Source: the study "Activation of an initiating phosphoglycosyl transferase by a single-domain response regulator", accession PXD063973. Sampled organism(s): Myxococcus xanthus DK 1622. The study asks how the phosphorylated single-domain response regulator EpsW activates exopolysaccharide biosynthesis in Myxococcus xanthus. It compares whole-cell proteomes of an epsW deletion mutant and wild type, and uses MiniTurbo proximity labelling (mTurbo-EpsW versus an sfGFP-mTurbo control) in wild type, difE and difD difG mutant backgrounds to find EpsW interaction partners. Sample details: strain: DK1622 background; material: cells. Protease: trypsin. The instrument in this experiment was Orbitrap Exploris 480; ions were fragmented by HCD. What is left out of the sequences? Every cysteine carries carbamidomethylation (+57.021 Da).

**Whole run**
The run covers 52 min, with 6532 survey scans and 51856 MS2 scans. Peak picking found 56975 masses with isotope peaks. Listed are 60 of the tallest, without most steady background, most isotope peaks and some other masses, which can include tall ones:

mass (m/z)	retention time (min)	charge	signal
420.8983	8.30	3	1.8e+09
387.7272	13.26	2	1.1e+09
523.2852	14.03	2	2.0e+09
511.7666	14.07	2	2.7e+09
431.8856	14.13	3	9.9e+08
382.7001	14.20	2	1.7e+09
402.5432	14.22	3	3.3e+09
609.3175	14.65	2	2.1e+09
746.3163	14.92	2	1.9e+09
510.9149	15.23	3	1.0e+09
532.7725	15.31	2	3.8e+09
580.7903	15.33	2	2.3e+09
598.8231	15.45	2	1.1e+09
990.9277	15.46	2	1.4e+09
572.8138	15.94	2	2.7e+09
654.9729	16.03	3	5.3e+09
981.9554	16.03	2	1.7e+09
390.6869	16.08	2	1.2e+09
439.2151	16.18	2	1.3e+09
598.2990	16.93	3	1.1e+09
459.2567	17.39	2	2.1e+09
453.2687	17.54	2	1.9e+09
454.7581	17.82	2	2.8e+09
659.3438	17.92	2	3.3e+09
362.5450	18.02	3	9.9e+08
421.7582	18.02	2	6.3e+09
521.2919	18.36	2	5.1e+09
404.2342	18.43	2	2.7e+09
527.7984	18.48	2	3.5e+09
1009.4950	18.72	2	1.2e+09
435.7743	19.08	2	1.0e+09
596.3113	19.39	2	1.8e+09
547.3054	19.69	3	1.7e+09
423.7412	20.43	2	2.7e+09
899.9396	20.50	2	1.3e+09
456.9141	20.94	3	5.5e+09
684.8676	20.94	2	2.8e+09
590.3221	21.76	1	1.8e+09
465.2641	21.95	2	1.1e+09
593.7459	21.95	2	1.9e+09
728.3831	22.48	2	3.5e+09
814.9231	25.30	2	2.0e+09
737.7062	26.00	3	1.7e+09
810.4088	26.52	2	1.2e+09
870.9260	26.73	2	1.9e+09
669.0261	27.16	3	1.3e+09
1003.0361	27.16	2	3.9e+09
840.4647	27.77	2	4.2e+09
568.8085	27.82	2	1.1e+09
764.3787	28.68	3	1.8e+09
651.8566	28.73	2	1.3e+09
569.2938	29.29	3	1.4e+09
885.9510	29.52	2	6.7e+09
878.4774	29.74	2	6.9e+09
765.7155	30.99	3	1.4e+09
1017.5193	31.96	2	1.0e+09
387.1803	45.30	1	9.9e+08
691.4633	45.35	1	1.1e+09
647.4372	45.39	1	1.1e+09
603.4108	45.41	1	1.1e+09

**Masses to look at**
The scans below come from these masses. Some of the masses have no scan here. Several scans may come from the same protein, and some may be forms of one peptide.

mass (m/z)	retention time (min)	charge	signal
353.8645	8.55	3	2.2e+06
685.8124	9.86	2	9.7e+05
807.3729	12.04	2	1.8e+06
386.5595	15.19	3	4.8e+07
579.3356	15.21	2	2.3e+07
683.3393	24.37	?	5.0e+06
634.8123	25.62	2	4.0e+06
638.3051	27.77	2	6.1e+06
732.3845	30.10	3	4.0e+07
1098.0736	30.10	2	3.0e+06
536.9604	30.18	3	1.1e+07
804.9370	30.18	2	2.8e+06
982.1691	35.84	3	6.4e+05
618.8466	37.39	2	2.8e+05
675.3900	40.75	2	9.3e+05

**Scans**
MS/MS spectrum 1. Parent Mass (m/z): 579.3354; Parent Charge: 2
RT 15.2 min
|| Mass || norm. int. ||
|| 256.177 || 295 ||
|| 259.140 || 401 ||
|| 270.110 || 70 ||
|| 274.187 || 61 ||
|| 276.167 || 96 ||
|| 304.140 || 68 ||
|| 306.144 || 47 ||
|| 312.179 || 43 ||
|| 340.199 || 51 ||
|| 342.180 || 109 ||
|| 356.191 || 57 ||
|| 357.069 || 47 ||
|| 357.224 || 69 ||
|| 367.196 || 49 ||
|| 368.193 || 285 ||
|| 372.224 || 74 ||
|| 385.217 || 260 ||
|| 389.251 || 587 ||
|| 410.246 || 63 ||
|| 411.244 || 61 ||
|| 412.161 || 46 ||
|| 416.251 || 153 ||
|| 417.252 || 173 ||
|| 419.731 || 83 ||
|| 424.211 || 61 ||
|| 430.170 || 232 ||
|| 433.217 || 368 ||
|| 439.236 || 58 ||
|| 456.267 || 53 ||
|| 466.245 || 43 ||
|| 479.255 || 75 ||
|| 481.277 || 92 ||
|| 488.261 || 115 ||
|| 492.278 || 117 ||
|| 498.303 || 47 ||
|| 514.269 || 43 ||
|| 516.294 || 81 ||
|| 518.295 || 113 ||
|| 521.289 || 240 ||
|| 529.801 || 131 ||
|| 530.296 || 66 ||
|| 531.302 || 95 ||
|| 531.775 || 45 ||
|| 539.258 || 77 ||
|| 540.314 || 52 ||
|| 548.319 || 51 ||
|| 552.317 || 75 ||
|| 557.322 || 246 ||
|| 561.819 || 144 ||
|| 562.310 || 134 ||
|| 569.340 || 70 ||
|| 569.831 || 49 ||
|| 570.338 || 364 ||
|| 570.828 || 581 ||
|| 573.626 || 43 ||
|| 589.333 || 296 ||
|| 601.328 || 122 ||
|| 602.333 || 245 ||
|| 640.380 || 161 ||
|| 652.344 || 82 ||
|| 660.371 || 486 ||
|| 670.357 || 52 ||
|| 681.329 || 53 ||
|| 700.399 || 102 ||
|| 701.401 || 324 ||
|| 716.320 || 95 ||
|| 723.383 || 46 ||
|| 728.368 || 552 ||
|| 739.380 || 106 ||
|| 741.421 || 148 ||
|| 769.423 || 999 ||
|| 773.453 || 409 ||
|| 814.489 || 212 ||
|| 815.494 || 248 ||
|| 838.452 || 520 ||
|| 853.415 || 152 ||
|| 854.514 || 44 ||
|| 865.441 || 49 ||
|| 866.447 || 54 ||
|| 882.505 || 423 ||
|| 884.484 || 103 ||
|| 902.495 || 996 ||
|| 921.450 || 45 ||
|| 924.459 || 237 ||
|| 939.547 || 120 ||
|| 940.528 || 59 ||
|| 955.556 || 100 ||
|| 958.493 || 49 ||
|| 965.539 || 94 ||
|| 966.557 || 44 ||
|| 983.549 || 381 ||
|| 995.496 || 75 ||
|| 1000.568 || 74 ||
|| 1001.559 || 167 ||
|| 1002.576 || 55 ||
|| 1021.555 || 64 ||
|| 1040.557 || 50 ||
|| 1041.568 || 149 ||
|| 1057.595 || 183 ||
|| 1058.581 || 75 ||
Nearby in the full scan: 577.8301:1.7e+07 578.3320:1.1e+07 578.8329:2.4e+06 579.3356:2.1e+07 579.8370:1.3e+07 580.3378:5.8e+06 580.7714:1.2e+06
Best match: VRELAAEITR
Estimated confidence: 99%
Source protein: Hypoxanthine phosphoribosyltransferase (hpt, Q1D299)
Labelled peaks:
276.17 → y2
389.25 → y3
518.30 → y4
589.33 → y5
660.37 → y6
773.45 → y7
902.50 → y8
529.80 → y9(2+)
256.18 → b2
385.22 → b3
498.30 → b4
569.34 → b5
640.38 → b6
769.42 → b7
882.51 → b8
983.55 → b9
492.28 → b9(2+)
259.14 → y2-NH3
372.22 → y3-NH3
884.48 → y8-H2O
1041.57 → y9-NH3
521.29 → y9-NH3(2+)
368.19 → b3-NH3
481.28 → b4-NH3
552.32 → b5-NH3
312.18 → b6-NH3(2+)
965.54 → b9-H2O
357.22 → a3
741.42 → a7
854.51 → a8
955.56 → a9
570.34 → parent-H2O(2+)
570.83 → parent-NH3(2+)
Likely also present: VGGQLVANPTAK [z=2] - b4 342.18, y4 416.25, y5 530.30, y6 601.33, y7 700.40

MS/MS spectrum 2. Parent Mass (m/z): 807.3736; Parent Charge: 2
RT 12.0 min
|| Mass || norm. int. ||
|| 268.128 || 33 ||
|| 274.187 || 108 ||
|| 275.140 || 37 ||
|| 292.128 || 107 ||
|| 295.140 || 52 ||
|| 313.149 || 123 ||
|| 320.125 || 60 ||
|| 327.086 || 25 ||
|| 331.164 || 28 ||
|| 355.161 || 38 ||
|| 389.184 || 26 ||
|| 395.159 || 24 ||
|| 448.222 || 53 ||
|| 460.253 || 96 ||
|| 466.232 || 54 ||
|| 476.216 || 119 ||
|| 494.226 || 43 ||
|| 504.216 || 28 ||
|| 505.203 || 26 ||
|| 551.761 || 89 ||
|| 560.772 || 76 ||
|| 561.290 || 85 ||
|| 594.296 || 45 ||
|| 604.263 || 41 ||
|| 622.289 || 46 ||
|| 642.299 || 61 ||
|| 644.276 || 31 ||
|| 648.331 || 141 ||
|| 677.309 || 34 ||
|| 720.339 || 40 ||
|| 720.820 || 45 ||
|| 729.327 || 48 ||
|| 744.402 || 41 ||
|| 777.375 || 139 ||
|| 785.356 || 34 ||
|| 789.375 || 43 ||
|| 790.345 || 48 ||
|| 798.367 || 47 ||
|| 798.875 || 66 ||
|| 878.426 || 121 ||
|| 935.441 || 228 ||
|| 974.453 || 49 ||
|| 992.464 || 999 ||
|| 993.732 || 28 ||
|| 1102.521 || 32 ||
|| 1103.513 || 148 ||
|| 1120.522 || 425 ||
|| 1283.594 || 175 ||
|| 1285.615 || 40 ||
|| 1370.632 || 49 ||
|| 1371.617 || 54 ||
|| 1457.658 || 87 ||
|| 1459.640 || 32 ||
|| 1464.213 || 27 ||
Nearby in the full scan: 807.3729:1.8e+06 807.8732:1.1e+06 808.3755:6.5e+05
Best match: GVSSYQGGTESTGEVR
Estimated confidence: 99%
Source protein: Hypoxanthine phosphoribosyltransferase (hpt, Q1D299)
Labelled peaks:
274.19 → y2
460.25 → y4
561.29 → y5
648.33 → y6
777.38 → y7
878.43 → y8
935.44 → y9
992.46 → y10
1120.52 → y11
560.77 → y11(2+)
1283.59 → y12
642.30 → y12(2+)
1370.63 → y13
1457.66 → y14
729.33 → y14(2+)
331.16 → b4
494.23 → b5
622.29 → b6
974.45 → y10-H2O
1102.52 → y11-H2O
1103.51 → y11-NH3
551.76 → y11-H2O(2+)
677.31 → y13-NH3(2+)
720.82 → y14-NH3(2+)
313.15 → b4-H2O
476.22 → b5-H2O
604.26 → b6-H2O
466.23 → a5
798.37 → parent-H2O(2+)
798.88 → parent-NH3(2+)
292.13 → int YQ

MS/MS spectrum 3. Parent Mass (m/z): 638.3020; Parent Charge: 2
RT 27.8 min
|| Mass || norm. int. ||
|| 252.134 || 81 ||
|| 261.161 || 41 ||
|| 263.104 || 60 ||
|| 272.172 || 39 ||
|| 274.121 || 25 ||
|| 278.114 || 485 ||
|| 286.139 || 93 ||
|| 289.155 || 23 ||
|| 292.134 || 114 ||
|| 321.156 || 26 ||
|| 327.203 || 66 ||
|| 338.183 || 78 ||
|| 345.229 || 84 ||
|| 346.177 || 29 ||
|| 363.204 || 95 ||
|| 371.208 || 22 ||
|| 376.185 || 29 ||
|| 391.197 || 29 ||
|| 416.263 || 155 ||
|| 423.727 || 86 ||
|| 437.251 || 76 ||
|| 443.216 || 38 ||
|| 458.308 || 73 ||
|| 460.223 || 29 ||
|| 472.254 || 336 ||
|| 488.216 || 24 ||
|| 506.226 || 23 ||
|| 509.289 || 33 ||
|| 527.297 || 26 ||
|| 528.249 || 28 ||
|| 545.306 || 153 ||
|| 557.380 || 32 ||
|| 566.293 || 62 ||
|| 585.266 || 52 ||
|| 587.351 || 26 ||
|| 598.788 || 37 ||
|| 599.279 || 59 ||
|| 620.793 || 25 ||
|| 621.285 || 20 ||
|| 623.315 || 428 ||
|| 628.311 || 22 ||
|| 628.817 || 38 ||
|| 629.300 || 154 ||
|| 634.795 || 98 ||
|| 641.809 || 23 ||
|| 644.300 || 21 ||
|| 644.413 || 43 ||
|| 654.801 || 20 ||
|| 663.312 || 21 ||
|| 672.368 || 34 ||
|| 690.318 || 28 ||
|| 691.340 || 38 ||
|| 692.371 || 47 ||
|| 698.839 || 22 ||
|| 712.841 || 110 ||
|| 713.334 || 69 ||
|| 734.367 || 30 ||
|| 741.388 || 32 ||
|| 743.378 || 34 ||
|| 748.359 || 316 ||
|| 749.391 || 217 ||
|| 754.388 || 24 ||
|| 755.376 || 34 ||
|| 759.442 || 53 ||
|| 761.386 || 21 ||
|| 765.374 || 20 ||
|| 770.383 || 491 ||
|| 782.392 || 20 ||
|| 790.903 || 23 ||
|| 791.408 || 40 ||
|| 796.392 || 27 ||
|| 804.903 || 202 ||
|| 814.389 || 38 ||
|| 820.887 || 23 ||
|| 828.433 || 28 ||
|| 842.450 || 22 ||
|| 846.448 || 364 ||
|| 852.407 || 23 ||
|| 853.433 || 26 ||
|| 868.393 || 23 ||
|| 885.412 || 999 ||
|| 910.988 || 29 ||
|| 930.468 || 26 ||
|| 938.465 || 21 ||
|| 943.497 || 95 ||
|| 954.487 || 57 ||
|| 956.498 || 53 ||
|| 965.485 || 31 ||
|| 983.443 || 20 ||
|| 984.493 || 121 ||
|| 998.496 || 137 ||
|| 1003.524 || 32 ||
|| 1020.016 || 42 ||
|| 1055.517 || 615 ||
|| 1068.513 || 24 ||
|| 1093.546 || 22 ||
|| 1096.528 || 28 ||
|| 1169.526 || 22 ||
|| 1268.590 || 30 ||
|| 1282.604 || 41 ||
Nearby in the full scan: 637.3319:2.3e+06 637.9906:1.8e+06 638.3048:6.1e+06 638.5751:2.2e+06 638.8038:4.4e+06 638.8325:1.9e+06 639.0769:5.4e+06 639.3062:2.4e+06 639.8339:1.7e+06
Best match: GYGLDFGEVYR
Estimated confidence: 99%
Source protein: Hypoxanthine phosphoribosyltransferase (hpt, Q1D299)
Labelled peaks:
338.18 → y2
437.25 → y3
566.29 → y4
623.32 → y5
770.38 → y6
885.41 → y7
998.50 → y8
1055.52 → y9
278.11 → b3
391.20 → b4
506.23 → b5
321.16 → y2-NH3
488.22 → b5-H2O
363.20 → a4
629.30 → parent-H2O(2+)
263.10 → int DF
286.14 → int GLD
376.19 → int LDF

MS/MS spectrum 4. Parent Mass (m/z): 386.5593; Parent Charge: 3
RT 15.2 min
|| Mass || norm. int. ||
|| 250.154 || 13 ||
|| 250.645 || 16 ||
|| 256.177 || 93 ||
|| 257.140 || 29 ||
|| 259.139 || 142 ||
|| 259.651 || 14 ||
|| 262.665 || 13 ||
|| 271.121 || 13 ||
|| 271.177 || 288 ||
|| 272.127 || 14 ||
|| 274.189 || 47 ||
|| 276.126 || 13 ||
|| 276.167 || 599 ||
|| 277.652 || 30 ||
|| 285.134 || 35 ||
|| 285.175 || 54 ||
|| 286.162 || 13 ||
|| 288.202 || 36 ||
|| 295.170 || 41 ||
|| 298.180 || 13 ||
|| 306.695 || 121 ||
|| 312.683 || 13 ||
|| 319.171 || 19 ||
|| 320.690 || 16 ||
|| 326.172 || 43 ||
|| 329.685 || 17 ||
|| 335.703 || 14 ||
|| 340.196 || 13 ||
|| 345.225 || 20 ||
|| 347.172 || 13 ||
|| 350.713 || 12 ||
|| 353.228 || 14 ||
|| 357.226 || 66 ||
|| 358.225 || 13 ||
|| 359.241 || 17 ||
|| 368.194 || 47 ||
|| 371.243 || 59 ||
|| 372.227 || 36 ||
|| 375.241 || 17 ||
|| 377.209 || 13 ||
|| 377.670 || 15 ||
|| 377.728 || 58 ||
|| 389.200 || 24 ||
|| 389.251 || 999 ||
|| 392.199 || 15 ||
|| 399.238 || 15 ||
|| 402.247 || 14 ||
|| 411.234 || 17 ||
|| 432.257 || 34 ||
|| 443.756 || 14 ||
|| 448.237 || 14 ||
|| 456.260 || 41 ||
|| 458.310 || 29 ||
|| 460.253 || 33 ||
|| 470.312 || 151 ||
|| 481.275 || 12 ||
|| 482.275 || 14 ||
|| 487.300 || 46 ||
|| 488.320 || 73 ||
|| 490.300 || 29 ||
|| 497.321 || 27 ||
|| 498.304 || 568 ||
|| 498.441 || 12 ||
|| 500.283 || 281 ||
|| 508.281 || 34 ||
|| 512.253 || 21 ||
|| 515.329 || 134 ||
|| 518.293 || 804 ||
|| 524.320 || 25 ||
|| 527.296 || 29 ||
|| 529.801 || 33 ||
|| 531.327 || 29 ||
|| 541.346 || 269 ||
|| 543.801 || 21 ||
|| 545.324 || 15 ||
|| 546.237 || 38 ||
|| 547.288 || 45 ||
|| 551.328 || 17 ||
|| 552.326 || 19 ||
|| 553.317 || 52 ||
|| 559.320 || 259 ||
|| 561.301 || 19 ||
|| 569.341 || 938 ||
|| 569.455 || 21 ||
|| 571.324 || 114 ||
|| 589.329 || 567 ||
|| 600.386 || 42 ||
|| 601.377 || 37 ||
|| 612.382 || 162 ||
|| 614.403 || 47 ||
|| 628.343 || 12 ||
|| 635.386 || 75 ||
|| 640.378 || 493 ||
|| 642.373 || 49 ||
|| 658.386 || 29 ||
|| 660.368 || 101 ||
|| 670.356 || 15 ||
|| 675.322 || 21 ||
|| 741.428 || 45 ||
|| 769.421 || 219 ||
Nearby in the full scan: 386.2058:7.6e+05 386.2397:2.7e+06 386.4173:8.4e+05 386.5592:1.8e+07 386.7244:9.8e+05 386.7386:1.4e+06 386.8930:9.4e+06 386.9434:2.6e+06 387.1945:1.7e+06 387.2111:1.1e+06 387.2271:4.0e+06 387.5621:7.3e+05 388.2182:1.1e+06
Same neutral mass as scan 1, in a different charge state and at about the same time. Recurring here: that scan's b6, b7, y2, y3, y4, y5, y6 and y9(2+).
Best match: VRELAAEITR
Estimated confidence: 99%
Source protein: Hypoxanthine phosphoribosyltransferase (hpt, Q1D299)
Labelled peaks:
276.17 → y2
389.25 → y3
518.29 → y4
259.65 → y4(2+)
589.33 → y5
295.17 → y5(2+)
660.37 → y6
529.80 → y9(2+)
256.18 → b2
498.30 → b4
569.34 → b5
285.18 → b5(2+)
640.38 → b6
320.69 → b6(2+)
769.42 → b7
259.14 → y2-NH3
371.24 → y3-H2O
372.23 → y3-NH3
500.28 → y4-H2O
250.65 → y4-H2O(2+)
571.32 → y5-H2O
286.16 → y5-H2O(2+)
368.19 → b3-NH3
481.28 → b4-NH3
551.33 → b5-H2O
357.23 → a3
470.31 → a4
541.35 → a5
612.38 → a6
741.43 → a7
272.13 → int AAE
399.24 → int REL

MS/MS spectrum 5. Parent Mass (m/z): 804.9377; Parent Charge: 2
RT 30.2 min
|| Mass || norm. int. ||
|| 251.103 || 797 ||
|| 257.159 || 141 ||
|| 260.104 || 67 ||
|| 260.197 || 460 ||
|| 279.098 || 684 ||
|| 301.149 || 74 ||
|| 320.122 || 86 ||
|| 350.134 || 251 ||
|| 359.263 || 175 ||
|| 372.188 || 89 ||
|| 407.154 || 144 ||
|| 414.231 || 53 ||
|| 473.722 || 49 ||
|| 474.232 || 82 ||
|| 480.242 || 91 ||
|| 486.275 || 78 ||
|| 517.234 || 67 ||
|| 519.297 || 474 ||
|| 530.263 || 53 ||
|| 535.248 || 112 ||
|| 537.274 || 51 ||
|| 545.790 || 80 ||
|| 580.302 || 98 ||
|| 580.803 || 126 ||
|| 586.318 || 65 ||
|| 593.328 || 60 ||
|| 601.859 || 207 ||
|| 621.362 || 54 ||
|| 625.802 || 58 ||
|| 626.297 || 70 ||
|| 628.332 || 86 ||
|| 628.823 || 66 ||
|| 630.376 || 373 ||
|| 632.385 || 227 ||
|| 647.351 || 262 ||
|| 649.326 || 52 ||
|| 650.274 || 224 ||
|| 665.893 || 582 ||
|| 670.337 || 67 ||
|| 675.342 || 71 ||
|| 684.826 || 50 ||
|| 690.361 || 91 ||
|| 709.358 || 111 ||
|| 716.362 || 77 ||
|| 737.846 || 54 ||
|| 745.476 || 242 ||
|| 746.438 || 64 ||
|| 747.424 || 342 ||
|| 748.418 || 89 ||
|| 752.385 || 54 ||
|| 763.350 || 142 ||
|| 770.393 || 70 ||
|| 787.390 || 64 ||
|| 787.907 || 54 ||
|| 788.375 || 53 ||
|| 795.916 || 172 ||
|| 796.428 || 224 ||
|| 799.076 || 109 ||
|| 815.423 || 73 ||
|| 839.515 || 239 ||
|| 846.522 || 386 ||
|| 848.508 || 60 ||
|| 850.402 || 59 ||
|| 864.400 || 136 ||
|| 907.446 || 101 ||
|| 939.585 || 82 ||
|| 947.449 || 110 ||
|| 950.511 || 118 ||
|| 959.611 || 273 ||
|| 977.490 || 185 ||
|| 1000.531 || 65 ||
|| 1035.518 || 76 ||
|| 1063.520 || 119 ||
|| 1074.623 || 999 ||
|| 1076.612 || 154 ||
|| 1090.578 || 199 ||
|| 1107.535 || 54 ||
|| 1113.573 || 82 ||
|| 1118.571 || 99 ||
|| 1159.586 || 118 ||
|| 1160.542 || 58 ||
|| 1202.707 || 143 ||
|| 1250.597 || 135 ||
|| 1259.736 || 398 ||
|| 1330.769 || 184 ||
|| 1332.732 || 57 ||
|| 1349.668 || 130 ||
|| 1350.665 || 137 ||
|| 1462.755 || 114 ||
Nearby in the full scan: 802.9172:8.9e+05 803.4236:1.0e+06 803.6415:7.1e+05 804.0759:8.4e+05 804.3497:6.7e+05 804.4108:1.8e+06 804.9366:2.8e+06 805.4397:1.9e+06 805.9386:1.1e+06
Best match: DYAGKDLTLICVLK
Estimated confidence: 99%
Source protein: Hypoxanthine phosphoribosyltransferase (hpt, Q1D299)
Labelled peaks:
260.20 → y2
359.26 → y3
519.30 → y4
632.39 → y5
745.48 → y6
846.52 → y7
959.61 → y8
1074.62 → y9
1202.71 → y10
601.86 → y10(2+)
1259.74 → y11
630.38 → y11(2+)
1330.77 → y12
665.89 → y12(2+)
747.42 → y13(2+)
279.10 → b2
350.13 → b3
407.15 → b4
535.25 → b5
650.27 → b6
763.35 → b7
864.40 → b8
977.49 → b9
1090.58 → b10
545.79 → b10(2+)
1250.60 → b11
625.80 → b11(2+)
1349.67 → b12
675.34 → b12(2+)
1462.76 → b13
621.36 → y11-H2O(2+)
517.23 → b5-H2O
480.24 → b9-H2O(2+)
537.27 → b10-NH3(2+)
251.10 → a2
795.92 → parent-H2O(2+)
796.43 → parent-NH3(2+)
257.16 → int AGK
260.10 → int CV
301.15 → int GKD
372.19 → int AGKD
414.23 → int GKDL
486.28 → int LICV
1350.67 → b12+i

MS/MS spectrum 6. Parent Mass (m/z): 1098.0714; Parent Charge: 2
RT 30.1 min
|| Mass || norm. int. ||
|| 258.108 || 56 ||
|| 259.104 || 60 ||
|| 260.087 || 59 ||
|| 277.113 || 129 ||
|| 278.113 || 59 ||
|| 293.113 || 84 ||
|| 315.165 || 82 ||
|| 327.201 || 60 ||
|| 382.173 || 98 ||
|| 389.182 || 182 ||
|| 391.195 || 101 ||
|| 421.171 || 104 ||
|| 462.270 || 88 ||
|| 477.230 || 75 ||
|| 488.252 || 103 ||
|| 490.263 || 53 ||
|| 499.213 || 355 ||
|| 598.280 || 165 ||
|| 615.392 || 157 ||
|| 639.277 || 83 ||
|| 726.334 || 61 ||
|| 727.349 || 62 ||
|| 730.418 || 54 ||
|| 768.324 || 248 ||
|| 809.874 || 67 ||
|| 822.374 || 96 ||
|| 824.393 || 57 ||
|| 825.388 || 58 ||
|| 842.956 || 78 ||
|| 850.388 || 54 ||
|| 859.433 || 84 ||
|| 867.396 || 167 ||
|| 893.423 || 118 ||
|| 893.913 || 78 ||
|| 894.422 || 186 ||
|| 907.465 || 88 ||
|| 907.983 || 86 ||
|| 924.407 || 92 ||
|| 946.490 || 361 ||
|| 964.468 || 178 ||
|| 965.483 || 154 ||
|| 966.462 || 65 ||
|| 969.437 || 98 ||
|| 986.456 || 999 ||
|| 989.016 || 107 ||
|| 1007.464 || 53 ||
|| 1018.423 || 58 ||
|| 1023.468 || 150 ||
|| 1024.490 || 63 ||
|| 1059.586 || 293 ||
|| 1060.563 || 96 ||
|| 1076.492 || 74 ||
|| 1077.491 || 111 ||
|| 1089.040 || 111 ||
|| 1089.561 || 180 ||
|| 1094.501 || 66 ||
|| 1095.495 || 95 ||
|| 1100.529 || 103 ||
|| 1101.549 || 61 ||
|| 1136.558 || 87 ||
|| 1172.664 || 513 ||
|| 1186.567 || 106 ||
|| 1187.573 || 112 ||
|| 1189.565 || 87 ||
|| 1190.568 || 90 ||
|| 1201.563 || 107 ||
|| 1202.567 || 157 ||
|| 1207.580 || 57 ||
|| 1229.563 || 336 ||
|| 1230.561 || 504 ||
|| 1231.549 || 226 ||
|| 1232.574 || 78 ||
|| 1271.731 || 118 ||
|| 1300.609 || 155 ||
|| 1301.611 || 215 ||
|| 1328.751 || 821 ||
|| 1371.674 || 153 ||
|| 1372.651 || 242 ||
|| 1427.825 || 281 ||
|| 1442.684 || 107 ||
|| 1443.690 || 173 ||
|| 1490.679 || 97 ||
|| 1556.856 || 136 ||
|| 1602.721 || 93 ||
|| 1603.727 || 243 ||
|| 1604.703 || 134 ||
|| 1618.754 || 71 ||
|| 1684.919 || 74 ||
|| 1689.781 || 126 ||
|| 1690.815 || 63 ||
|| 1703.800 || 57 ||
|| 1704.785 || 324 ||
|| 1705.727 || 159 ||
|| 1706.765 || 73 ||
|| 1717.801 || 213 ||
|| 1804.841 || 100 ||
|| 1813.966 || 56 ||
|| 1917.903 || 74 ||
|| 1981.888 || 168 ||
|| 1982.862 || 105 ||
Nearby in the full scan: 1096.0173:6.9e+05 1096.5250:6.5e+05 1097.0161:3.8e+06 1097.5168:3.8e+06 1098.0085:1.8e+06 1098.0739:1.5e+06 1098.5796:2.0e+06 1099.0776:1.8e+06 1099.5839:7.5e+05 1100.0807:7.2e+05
Best match: AFYEQEVGVLISEDKLQAR
Estimated confidence: 99%
Source protein: Hypoxanthine phosphoribosyltransferase (hpt, Q1D299)
Labelled peaks:
615.39 → y5
730.42 → y6
946.49 → y8
1059.59 → y9
1172.66 → y10
1271.73 → y11
1328.75 → y12
1427.83 → y13
1556.86 → y14
1684.92 → y15
842.96 → y15(2+)
1813.97 → y16
989.02 → y17(2+)
382.17 → b3
639.28 → b5
768.32 → b6
867.40 → b7
924.41 → b8
1023.47 → b9
1136.56 → b10
1690.82 → b15-H2O
1089.56 → parent-NH3(2+)
421.17 → int YEQ

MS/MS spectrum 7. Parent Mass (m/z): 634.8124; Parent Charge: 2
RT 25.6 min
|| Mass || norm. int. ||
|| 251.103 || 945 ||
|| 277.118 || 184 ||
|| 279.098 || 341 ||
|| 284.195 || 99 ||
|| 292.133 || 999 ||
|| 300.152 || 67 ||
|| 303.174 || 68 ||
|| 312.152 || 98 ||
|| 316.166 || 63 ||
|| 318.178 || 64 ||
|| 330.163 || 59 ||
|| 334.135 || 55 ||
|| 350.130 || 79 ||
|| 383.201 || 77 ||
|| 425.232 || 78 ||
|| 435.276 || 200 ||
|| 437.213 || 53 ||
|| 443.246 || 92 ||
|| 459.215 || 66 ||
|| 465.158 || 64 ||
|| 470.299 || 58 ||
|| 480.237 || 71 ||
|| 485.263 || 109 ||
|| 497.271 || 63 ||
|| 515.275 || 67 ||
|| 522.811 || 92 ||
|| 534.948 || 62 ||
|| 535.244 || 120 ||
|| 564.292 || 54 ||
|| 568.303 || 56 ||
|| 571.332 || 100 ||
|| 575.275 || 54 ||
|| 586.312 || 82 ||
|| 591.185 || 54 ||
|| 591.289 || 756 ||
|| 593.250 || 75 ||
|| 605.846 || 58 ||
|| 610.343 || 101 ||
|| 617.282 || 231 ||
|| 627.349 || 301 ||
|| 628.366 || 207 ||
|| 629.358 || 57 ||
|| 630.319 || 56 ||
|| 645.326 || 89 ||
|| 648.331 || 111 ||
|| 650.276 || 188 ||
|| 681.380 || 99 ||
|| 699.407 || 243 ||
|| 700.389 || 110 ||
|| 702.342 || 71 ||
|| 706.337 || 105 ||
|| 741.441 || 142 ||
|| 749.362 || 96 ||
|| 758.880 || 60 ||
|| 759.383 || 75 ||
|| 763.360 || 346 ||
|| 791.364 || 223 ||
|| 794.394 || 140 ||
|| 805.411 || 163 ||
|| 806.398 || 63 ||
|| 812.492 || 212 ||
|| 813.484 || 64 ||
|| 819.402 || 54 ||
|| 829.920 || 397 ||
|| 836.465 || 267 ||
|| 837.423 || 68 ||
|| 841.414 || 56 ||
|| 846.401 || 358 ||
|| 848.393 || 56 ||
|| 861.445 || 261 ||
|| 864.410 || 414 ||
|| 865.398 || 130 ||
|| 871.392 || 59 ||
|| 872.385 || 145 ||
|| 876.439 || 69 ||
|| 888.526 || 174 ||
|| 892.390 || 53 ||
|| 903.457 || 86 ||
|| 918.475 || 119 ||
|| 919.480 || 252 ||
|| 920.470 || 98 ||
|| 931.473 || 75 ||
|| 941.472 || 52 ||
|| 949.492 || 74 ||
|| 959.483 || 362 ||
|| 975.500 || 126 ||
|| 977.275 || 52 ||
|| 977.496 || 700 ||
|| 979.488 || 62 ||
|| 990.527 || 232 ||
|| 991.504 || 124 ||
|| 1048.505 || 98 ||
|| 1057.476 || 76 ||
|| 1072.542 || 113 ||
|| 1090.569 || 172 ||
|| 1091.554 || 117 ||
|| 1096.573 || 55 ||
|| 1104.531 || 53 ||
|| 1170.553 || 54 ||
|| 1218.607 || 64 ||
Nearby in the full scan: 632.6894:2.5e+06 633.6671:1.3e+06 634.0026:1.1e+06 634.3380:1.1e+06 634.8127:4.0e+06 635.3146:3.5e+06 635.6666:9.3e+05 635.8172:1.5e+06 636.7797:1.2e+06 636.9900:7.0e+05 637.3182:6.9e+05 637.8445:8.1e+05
Against scan 5, the neutral mass is about 340.25 Da lighter. The peaks in common include that scan's b2, b3, b5, b6, b7, b8, b9 and b10. Shifted by that mass: scan 5's y5 to 292.13 (y2 here), y11 to 919.48 (y8 here), y12 to 990.53 (y9 here).
Best match: DYAGKDLTLIC
Estimated confidence: 99%
Source protein: Hypoxanthine phosphoribosyltransferase (hpt, Q1D299)
Labelled peaks:
292.13 → y2
919.48 → y8
990.53 → y9
279.10 → b2
350.13 → b3
535.24 → b5
650.28 → b6
763.36 → b7
864.41 → b8
977.50 → b9
1090.57 → b10
568.30 → y10-H2O(2+)
846.40 → b8-H2O
959.48 → b9-H2O
480.24 → b9-H2O(2+)
251.10 → a2
949.49 → a9
312.15 → int DLT-H2O
330.16 → int DLT
443.25 → int DLTL

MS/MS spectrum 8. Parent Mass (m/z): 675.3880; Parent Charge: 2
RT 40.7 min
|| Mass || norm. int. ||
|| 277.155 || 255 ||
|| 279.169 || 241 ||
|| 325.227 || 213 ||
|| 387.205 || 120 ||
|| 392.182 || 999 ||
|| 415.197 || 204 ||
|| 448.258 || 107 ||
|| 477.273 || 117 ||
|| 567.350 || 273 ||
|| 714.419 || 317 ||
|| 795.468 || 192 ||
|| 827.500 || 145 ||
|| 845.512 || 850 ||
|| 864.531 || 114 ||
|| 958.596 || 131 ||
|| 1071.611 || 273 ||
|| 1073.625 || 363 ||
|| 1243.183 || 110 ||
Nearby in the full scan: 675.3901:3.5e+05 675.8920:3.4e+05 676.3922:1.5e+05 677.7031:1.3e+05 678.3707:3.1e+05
Best match: YIDLPVKLEFL
Estimated confidence: 90%
Source protein: Hypoxanthine phosphoribosyltransferase (hpt, Q1D299)
Labelled peaks:
279.17 → y2
845.51 → y7
958.60 → y8
1073.63 → y9
277.16 → b2
392.18 → b3
1071.61 → b9
827.50 → y7-H2O
567.35 → int PVKLE
714.42 → int PVKLEF

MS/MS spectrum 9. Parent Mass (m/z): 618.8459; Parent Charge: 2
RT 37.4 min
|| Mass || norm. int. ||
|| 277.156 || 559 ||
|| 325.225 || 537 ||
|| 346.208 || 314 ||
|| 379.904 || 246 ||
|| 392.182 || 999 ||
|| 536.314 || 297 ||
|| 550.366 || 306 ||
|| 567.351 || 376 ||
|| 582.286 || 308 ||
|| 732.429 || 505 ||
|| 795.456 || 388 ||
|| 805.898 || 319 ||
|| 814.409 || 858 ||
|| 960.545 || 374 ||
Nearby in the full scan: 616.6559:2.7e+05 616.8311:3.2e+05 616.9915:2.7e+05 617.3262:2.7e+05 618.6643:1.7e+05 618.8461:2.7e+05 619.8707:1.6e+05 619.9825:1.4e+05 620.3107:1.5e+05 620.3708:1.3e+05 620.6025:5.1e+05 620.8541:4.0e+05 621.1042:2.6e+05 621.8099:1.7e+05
Compared with scan 8, the neutral mass is about 113.08 Da lighter. Recurring here: that scan's b2 and b3. Shifted by that mass: scan 8's y7 to 732.43 (y6 here), y9 to 960.55 (y8 here).
Best match: YIDLPVKLEF
Estimated confidence: 85%
Source protein: Hypoxanthine phosphoribosyltransferase (hpt, Q1D299)
Labelled peaks:
536.31 → y4
732.43 → y6
960.55 → y8
277.16 → b2
392.18 → b3
325.23 → int PVK
567.35 → int PVKLE

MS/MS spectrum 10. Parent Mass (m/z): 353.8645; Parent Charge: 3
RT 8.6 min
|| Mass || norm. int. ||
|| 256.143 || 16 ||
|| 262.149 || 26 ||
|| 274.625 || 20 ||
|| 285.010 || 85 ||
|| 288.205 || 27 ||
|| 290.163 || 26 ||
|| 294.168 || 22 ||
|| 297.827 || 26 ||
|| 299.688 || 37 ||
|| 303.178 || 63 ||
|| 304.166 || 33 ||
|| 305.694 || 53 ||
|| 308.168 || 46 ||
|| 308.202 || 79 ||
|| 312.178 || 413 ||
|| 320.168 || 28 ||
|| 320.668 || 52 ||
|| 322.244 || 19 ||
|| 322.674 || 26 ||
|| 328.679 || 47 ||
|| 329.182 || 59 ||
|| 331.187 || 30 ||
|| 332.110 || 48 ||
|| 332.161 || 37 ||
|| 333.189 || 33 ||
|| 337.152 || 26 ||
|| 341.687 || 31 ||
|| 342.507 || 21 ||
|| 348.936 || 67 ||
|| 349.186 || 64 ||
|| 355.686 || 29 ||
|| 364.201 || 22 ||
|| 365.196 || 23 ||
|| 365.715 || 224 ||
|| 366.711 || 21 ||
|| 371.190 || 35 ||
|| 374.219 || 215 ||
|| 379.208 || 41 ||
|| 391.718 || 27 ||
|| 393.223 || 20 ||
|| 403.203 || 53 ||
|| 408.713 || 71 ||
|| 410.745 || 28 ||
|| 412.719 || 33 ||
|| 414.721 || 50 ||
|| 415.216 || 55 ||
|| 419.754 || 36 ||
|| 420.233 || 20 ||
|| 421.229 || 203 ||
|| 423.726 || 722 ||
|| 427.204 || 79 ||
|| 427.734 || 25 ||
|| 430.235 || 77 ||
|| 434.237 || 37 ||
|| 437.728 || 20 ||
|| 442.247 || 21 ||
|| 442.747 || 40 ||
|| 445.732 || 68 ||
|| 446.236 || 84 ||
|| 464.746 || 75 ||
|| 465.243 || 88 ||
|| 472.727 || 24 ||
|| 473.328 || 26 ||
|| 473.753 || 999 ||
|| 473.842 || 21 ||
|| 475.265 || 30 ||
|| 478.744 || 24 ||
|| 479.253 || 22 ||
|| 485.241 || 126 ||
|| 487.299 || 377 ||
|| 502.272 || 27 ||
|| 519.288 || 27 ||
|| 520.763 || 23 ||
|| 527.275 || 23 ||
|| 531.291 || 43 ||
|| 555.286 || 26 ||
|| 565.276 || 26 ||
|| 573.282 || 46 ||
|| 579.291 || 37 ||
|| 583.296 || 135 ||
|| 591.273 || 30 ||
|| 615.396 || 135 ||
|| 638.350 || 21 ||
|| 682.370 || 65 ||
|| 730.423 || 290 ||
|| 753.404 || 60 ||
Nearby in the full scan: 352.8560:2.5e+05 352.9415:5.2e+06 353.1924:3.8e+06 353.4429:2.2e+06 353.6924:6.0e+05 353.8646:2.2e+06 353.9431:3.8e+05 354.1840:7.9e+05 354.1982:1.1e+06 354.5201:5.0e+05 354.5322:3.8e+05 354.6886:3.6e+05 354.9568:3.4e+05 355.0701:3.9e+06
Best match: ISEDKLQAR
Estimated confidence: 98%
Source protein: Hypoxanthine phosphoribosyltransferase (hpt, Q1D299)
Labelled peaks:
374.22 → y3
487.30 → y4
615.40 → y5
308.20 → y5(2+)
730.42 → y6
365.72 → y6(2+)
430.24 → y7(2+)
473.75 → y8(2+)
299.69 → y5-NH3(2+)
421.23 → y7-H2O(2+)
464.75 → y8-H2O(2+)
465.24 → y8-NH3(2+)
434.24 → b8-H2O(2+)
332.11 → int SED

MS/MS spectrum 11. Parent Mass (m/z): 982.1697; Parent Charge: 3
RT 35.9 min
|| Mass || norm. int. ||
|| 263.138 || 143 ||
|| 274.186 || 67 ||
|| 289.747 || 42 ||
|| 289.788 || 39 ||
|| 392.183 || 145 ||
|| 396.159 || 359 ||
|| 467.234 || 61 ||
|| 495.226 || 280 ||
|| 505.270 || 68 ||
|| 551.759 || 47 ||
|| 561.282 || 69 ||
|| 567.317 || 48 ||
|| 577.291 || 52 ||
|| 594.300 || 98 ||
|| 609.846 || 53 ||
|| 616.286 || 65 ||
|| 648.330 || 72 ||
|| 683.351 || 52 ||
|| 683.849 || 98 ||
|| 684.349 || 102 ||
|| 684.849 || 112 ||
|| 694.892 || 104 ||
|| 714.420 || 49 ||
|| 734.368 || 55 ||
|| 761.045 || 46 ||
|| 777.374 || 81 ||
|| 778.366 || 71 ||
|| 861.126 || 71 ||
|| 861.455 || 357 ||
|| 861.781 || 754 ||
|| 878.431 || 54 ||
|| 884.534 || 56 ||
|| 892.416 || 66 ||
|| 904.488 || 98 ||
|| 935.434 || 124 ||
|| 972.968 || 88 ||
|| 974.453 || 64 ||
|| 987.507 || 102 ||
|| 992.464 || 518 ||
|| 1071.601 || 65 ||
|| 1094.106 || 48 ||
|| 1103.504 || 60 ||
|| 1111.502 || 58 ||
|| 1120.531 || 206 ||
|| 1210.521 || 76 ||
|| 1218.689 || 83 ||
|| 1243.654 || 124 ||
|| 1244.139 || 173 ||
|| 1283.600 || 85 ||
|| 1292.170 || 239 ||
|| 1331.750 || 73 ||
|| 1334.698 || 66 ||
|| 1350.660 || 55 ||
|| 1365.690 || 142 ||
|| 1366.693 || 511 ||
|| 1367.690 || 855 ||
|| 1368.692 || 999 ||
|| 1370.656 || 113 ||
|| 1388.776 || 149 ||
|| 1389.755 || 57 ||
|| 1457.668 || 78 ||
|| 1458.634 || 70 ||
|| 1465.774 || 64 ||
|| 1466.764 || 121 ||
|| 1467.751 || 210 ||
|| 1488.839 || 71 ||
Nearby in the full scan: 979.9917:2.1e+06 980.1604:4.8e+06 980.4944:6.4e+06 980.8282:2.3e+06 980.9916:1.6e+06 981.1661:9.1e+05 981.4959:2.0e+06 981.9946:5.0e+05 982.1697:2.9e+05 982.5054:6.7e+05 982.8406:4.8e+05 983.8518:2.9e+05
Against scan 2, this peptide measures about 1330.75 Da heavier. Recurring here: scan 2's y6, y7, y8, y9, y10, y11, y12 and y14.
Best match: YIDLPVKLEFLGVSSYQGGTESTGEVR
Estimated confidence: 99%
Source protein: Hypoxanthine phosphoribosyltransferase (hpt, Q1D299)
Labelled peaks:
274.19 → y2
648.33 → y6
777.37 → y7
878.43 → y8
935.43 → y9
992.46 → y10
1120.53 → y11
1283.60 → y12
1457.67 → y14
1334.70 → y25(2+)
392.18 → b3
505.27 → b4
1071.60 → b9
1218.69 → b10
609.85 → b10(2+)
1331.75 → b11
1388.78 → b12
694.89 → b12(2+)
974.45 → y10-H2O
1103.50 → y11-NH3
551.76 → y11-H2O(2+)
904.49 → b16-NH3(2+)
714.42 → int PVKLEF

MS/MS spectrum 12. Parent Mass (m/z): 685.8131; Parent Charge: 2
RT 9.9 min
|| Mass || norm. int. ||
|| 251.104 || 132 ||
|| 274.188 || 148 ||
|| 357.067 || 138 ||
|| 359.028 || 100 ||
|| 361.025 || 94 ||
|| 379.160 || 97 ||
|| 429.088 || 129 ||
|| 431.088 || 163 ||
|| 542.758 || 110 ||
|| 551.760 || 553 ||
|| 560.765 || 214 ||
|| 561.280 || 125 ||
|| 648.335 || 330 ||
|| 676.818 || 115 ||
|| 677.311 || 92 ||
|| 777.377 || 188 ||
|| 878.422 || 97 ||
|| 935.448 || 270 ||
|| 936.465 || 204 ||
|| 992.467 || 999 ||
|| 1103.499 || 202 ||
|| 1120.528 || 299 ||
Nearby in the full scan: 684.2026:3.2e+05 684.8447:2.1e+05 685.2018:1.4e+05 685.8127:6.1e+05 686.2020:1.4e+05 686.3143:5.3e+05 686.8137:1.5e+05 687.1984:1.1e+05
Relative to scan 2, this peptide measures about 243.12 Da lighter. Recurring here: scan 2's y2, y6, y7, y8, y9, y10, y11 and y11(2+). Moved by the same mass: scan 2's b5 to 251.10 (b2 here), b6 to 379.16 (b3 here).
Best match: SYQGGTESTGEVR
Estimated confidence: 99%
Source protein: Hypoxanthine phosphoribosyltransferase (hpt, Q1D299)
Labelled peaks:
274.19 → y2
648.34 → y6
777.38 → y7
878.42 → y8
935.45 → y9
992.47 → y10
1120.53 → y11
560.77 → y11(2+)
251.10 → b2
379.16 → b3
1103.50 → y11-NH3
551.76 → y11-H2O(2+)
676.82 → parent-H2O(2+)
677.31 → parent-NH3(2+)

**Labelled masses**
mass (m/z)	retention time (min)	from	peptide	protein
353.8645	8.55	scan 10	ISEDKLQAR	hpt
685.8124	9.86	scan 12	SYQGGTESTGEVR	hpt
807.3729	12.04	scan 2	GVSSYQGGTESTGEVR	hpt
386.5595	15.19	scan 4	VRELAAEITR	hpt
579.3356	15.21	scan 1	VRELAAEITR	hpt
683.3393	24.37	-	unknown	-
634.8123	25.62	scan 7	DYAGKDLTLIC	hpt
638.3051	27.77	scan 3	GYGLDFGEVYR	hpt
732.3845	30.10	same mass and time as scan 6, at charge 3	AFYEQEVGVLISEDKLQAR	hpt
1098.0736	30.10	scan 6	AFYEQEVGVLISEDKLQAR	hpt
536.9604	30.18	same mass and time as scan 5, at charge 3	DYAGKDLTLICVLK	hpt
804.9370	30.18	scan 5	DYAGKDLTLICVLK	hpt
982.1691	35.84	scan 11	YIDLPVKLEFLGVSSYQGGTESTGEVR	hpt
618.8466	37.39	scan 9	YIDLPVKLEF	hpt
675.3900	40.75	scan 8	YIDLPVKLEFL	hpt

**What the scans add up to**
- Scans 1, 2, 3, 4, 5, 6, 7, 8, 9, 10, 11 and 12: 11 peptides of Hypoxanthine phosphoribosyltransferase (hpt, Q1D299). These scans cover residues 2-44, 56-82 and 156-166 of its 177 residues.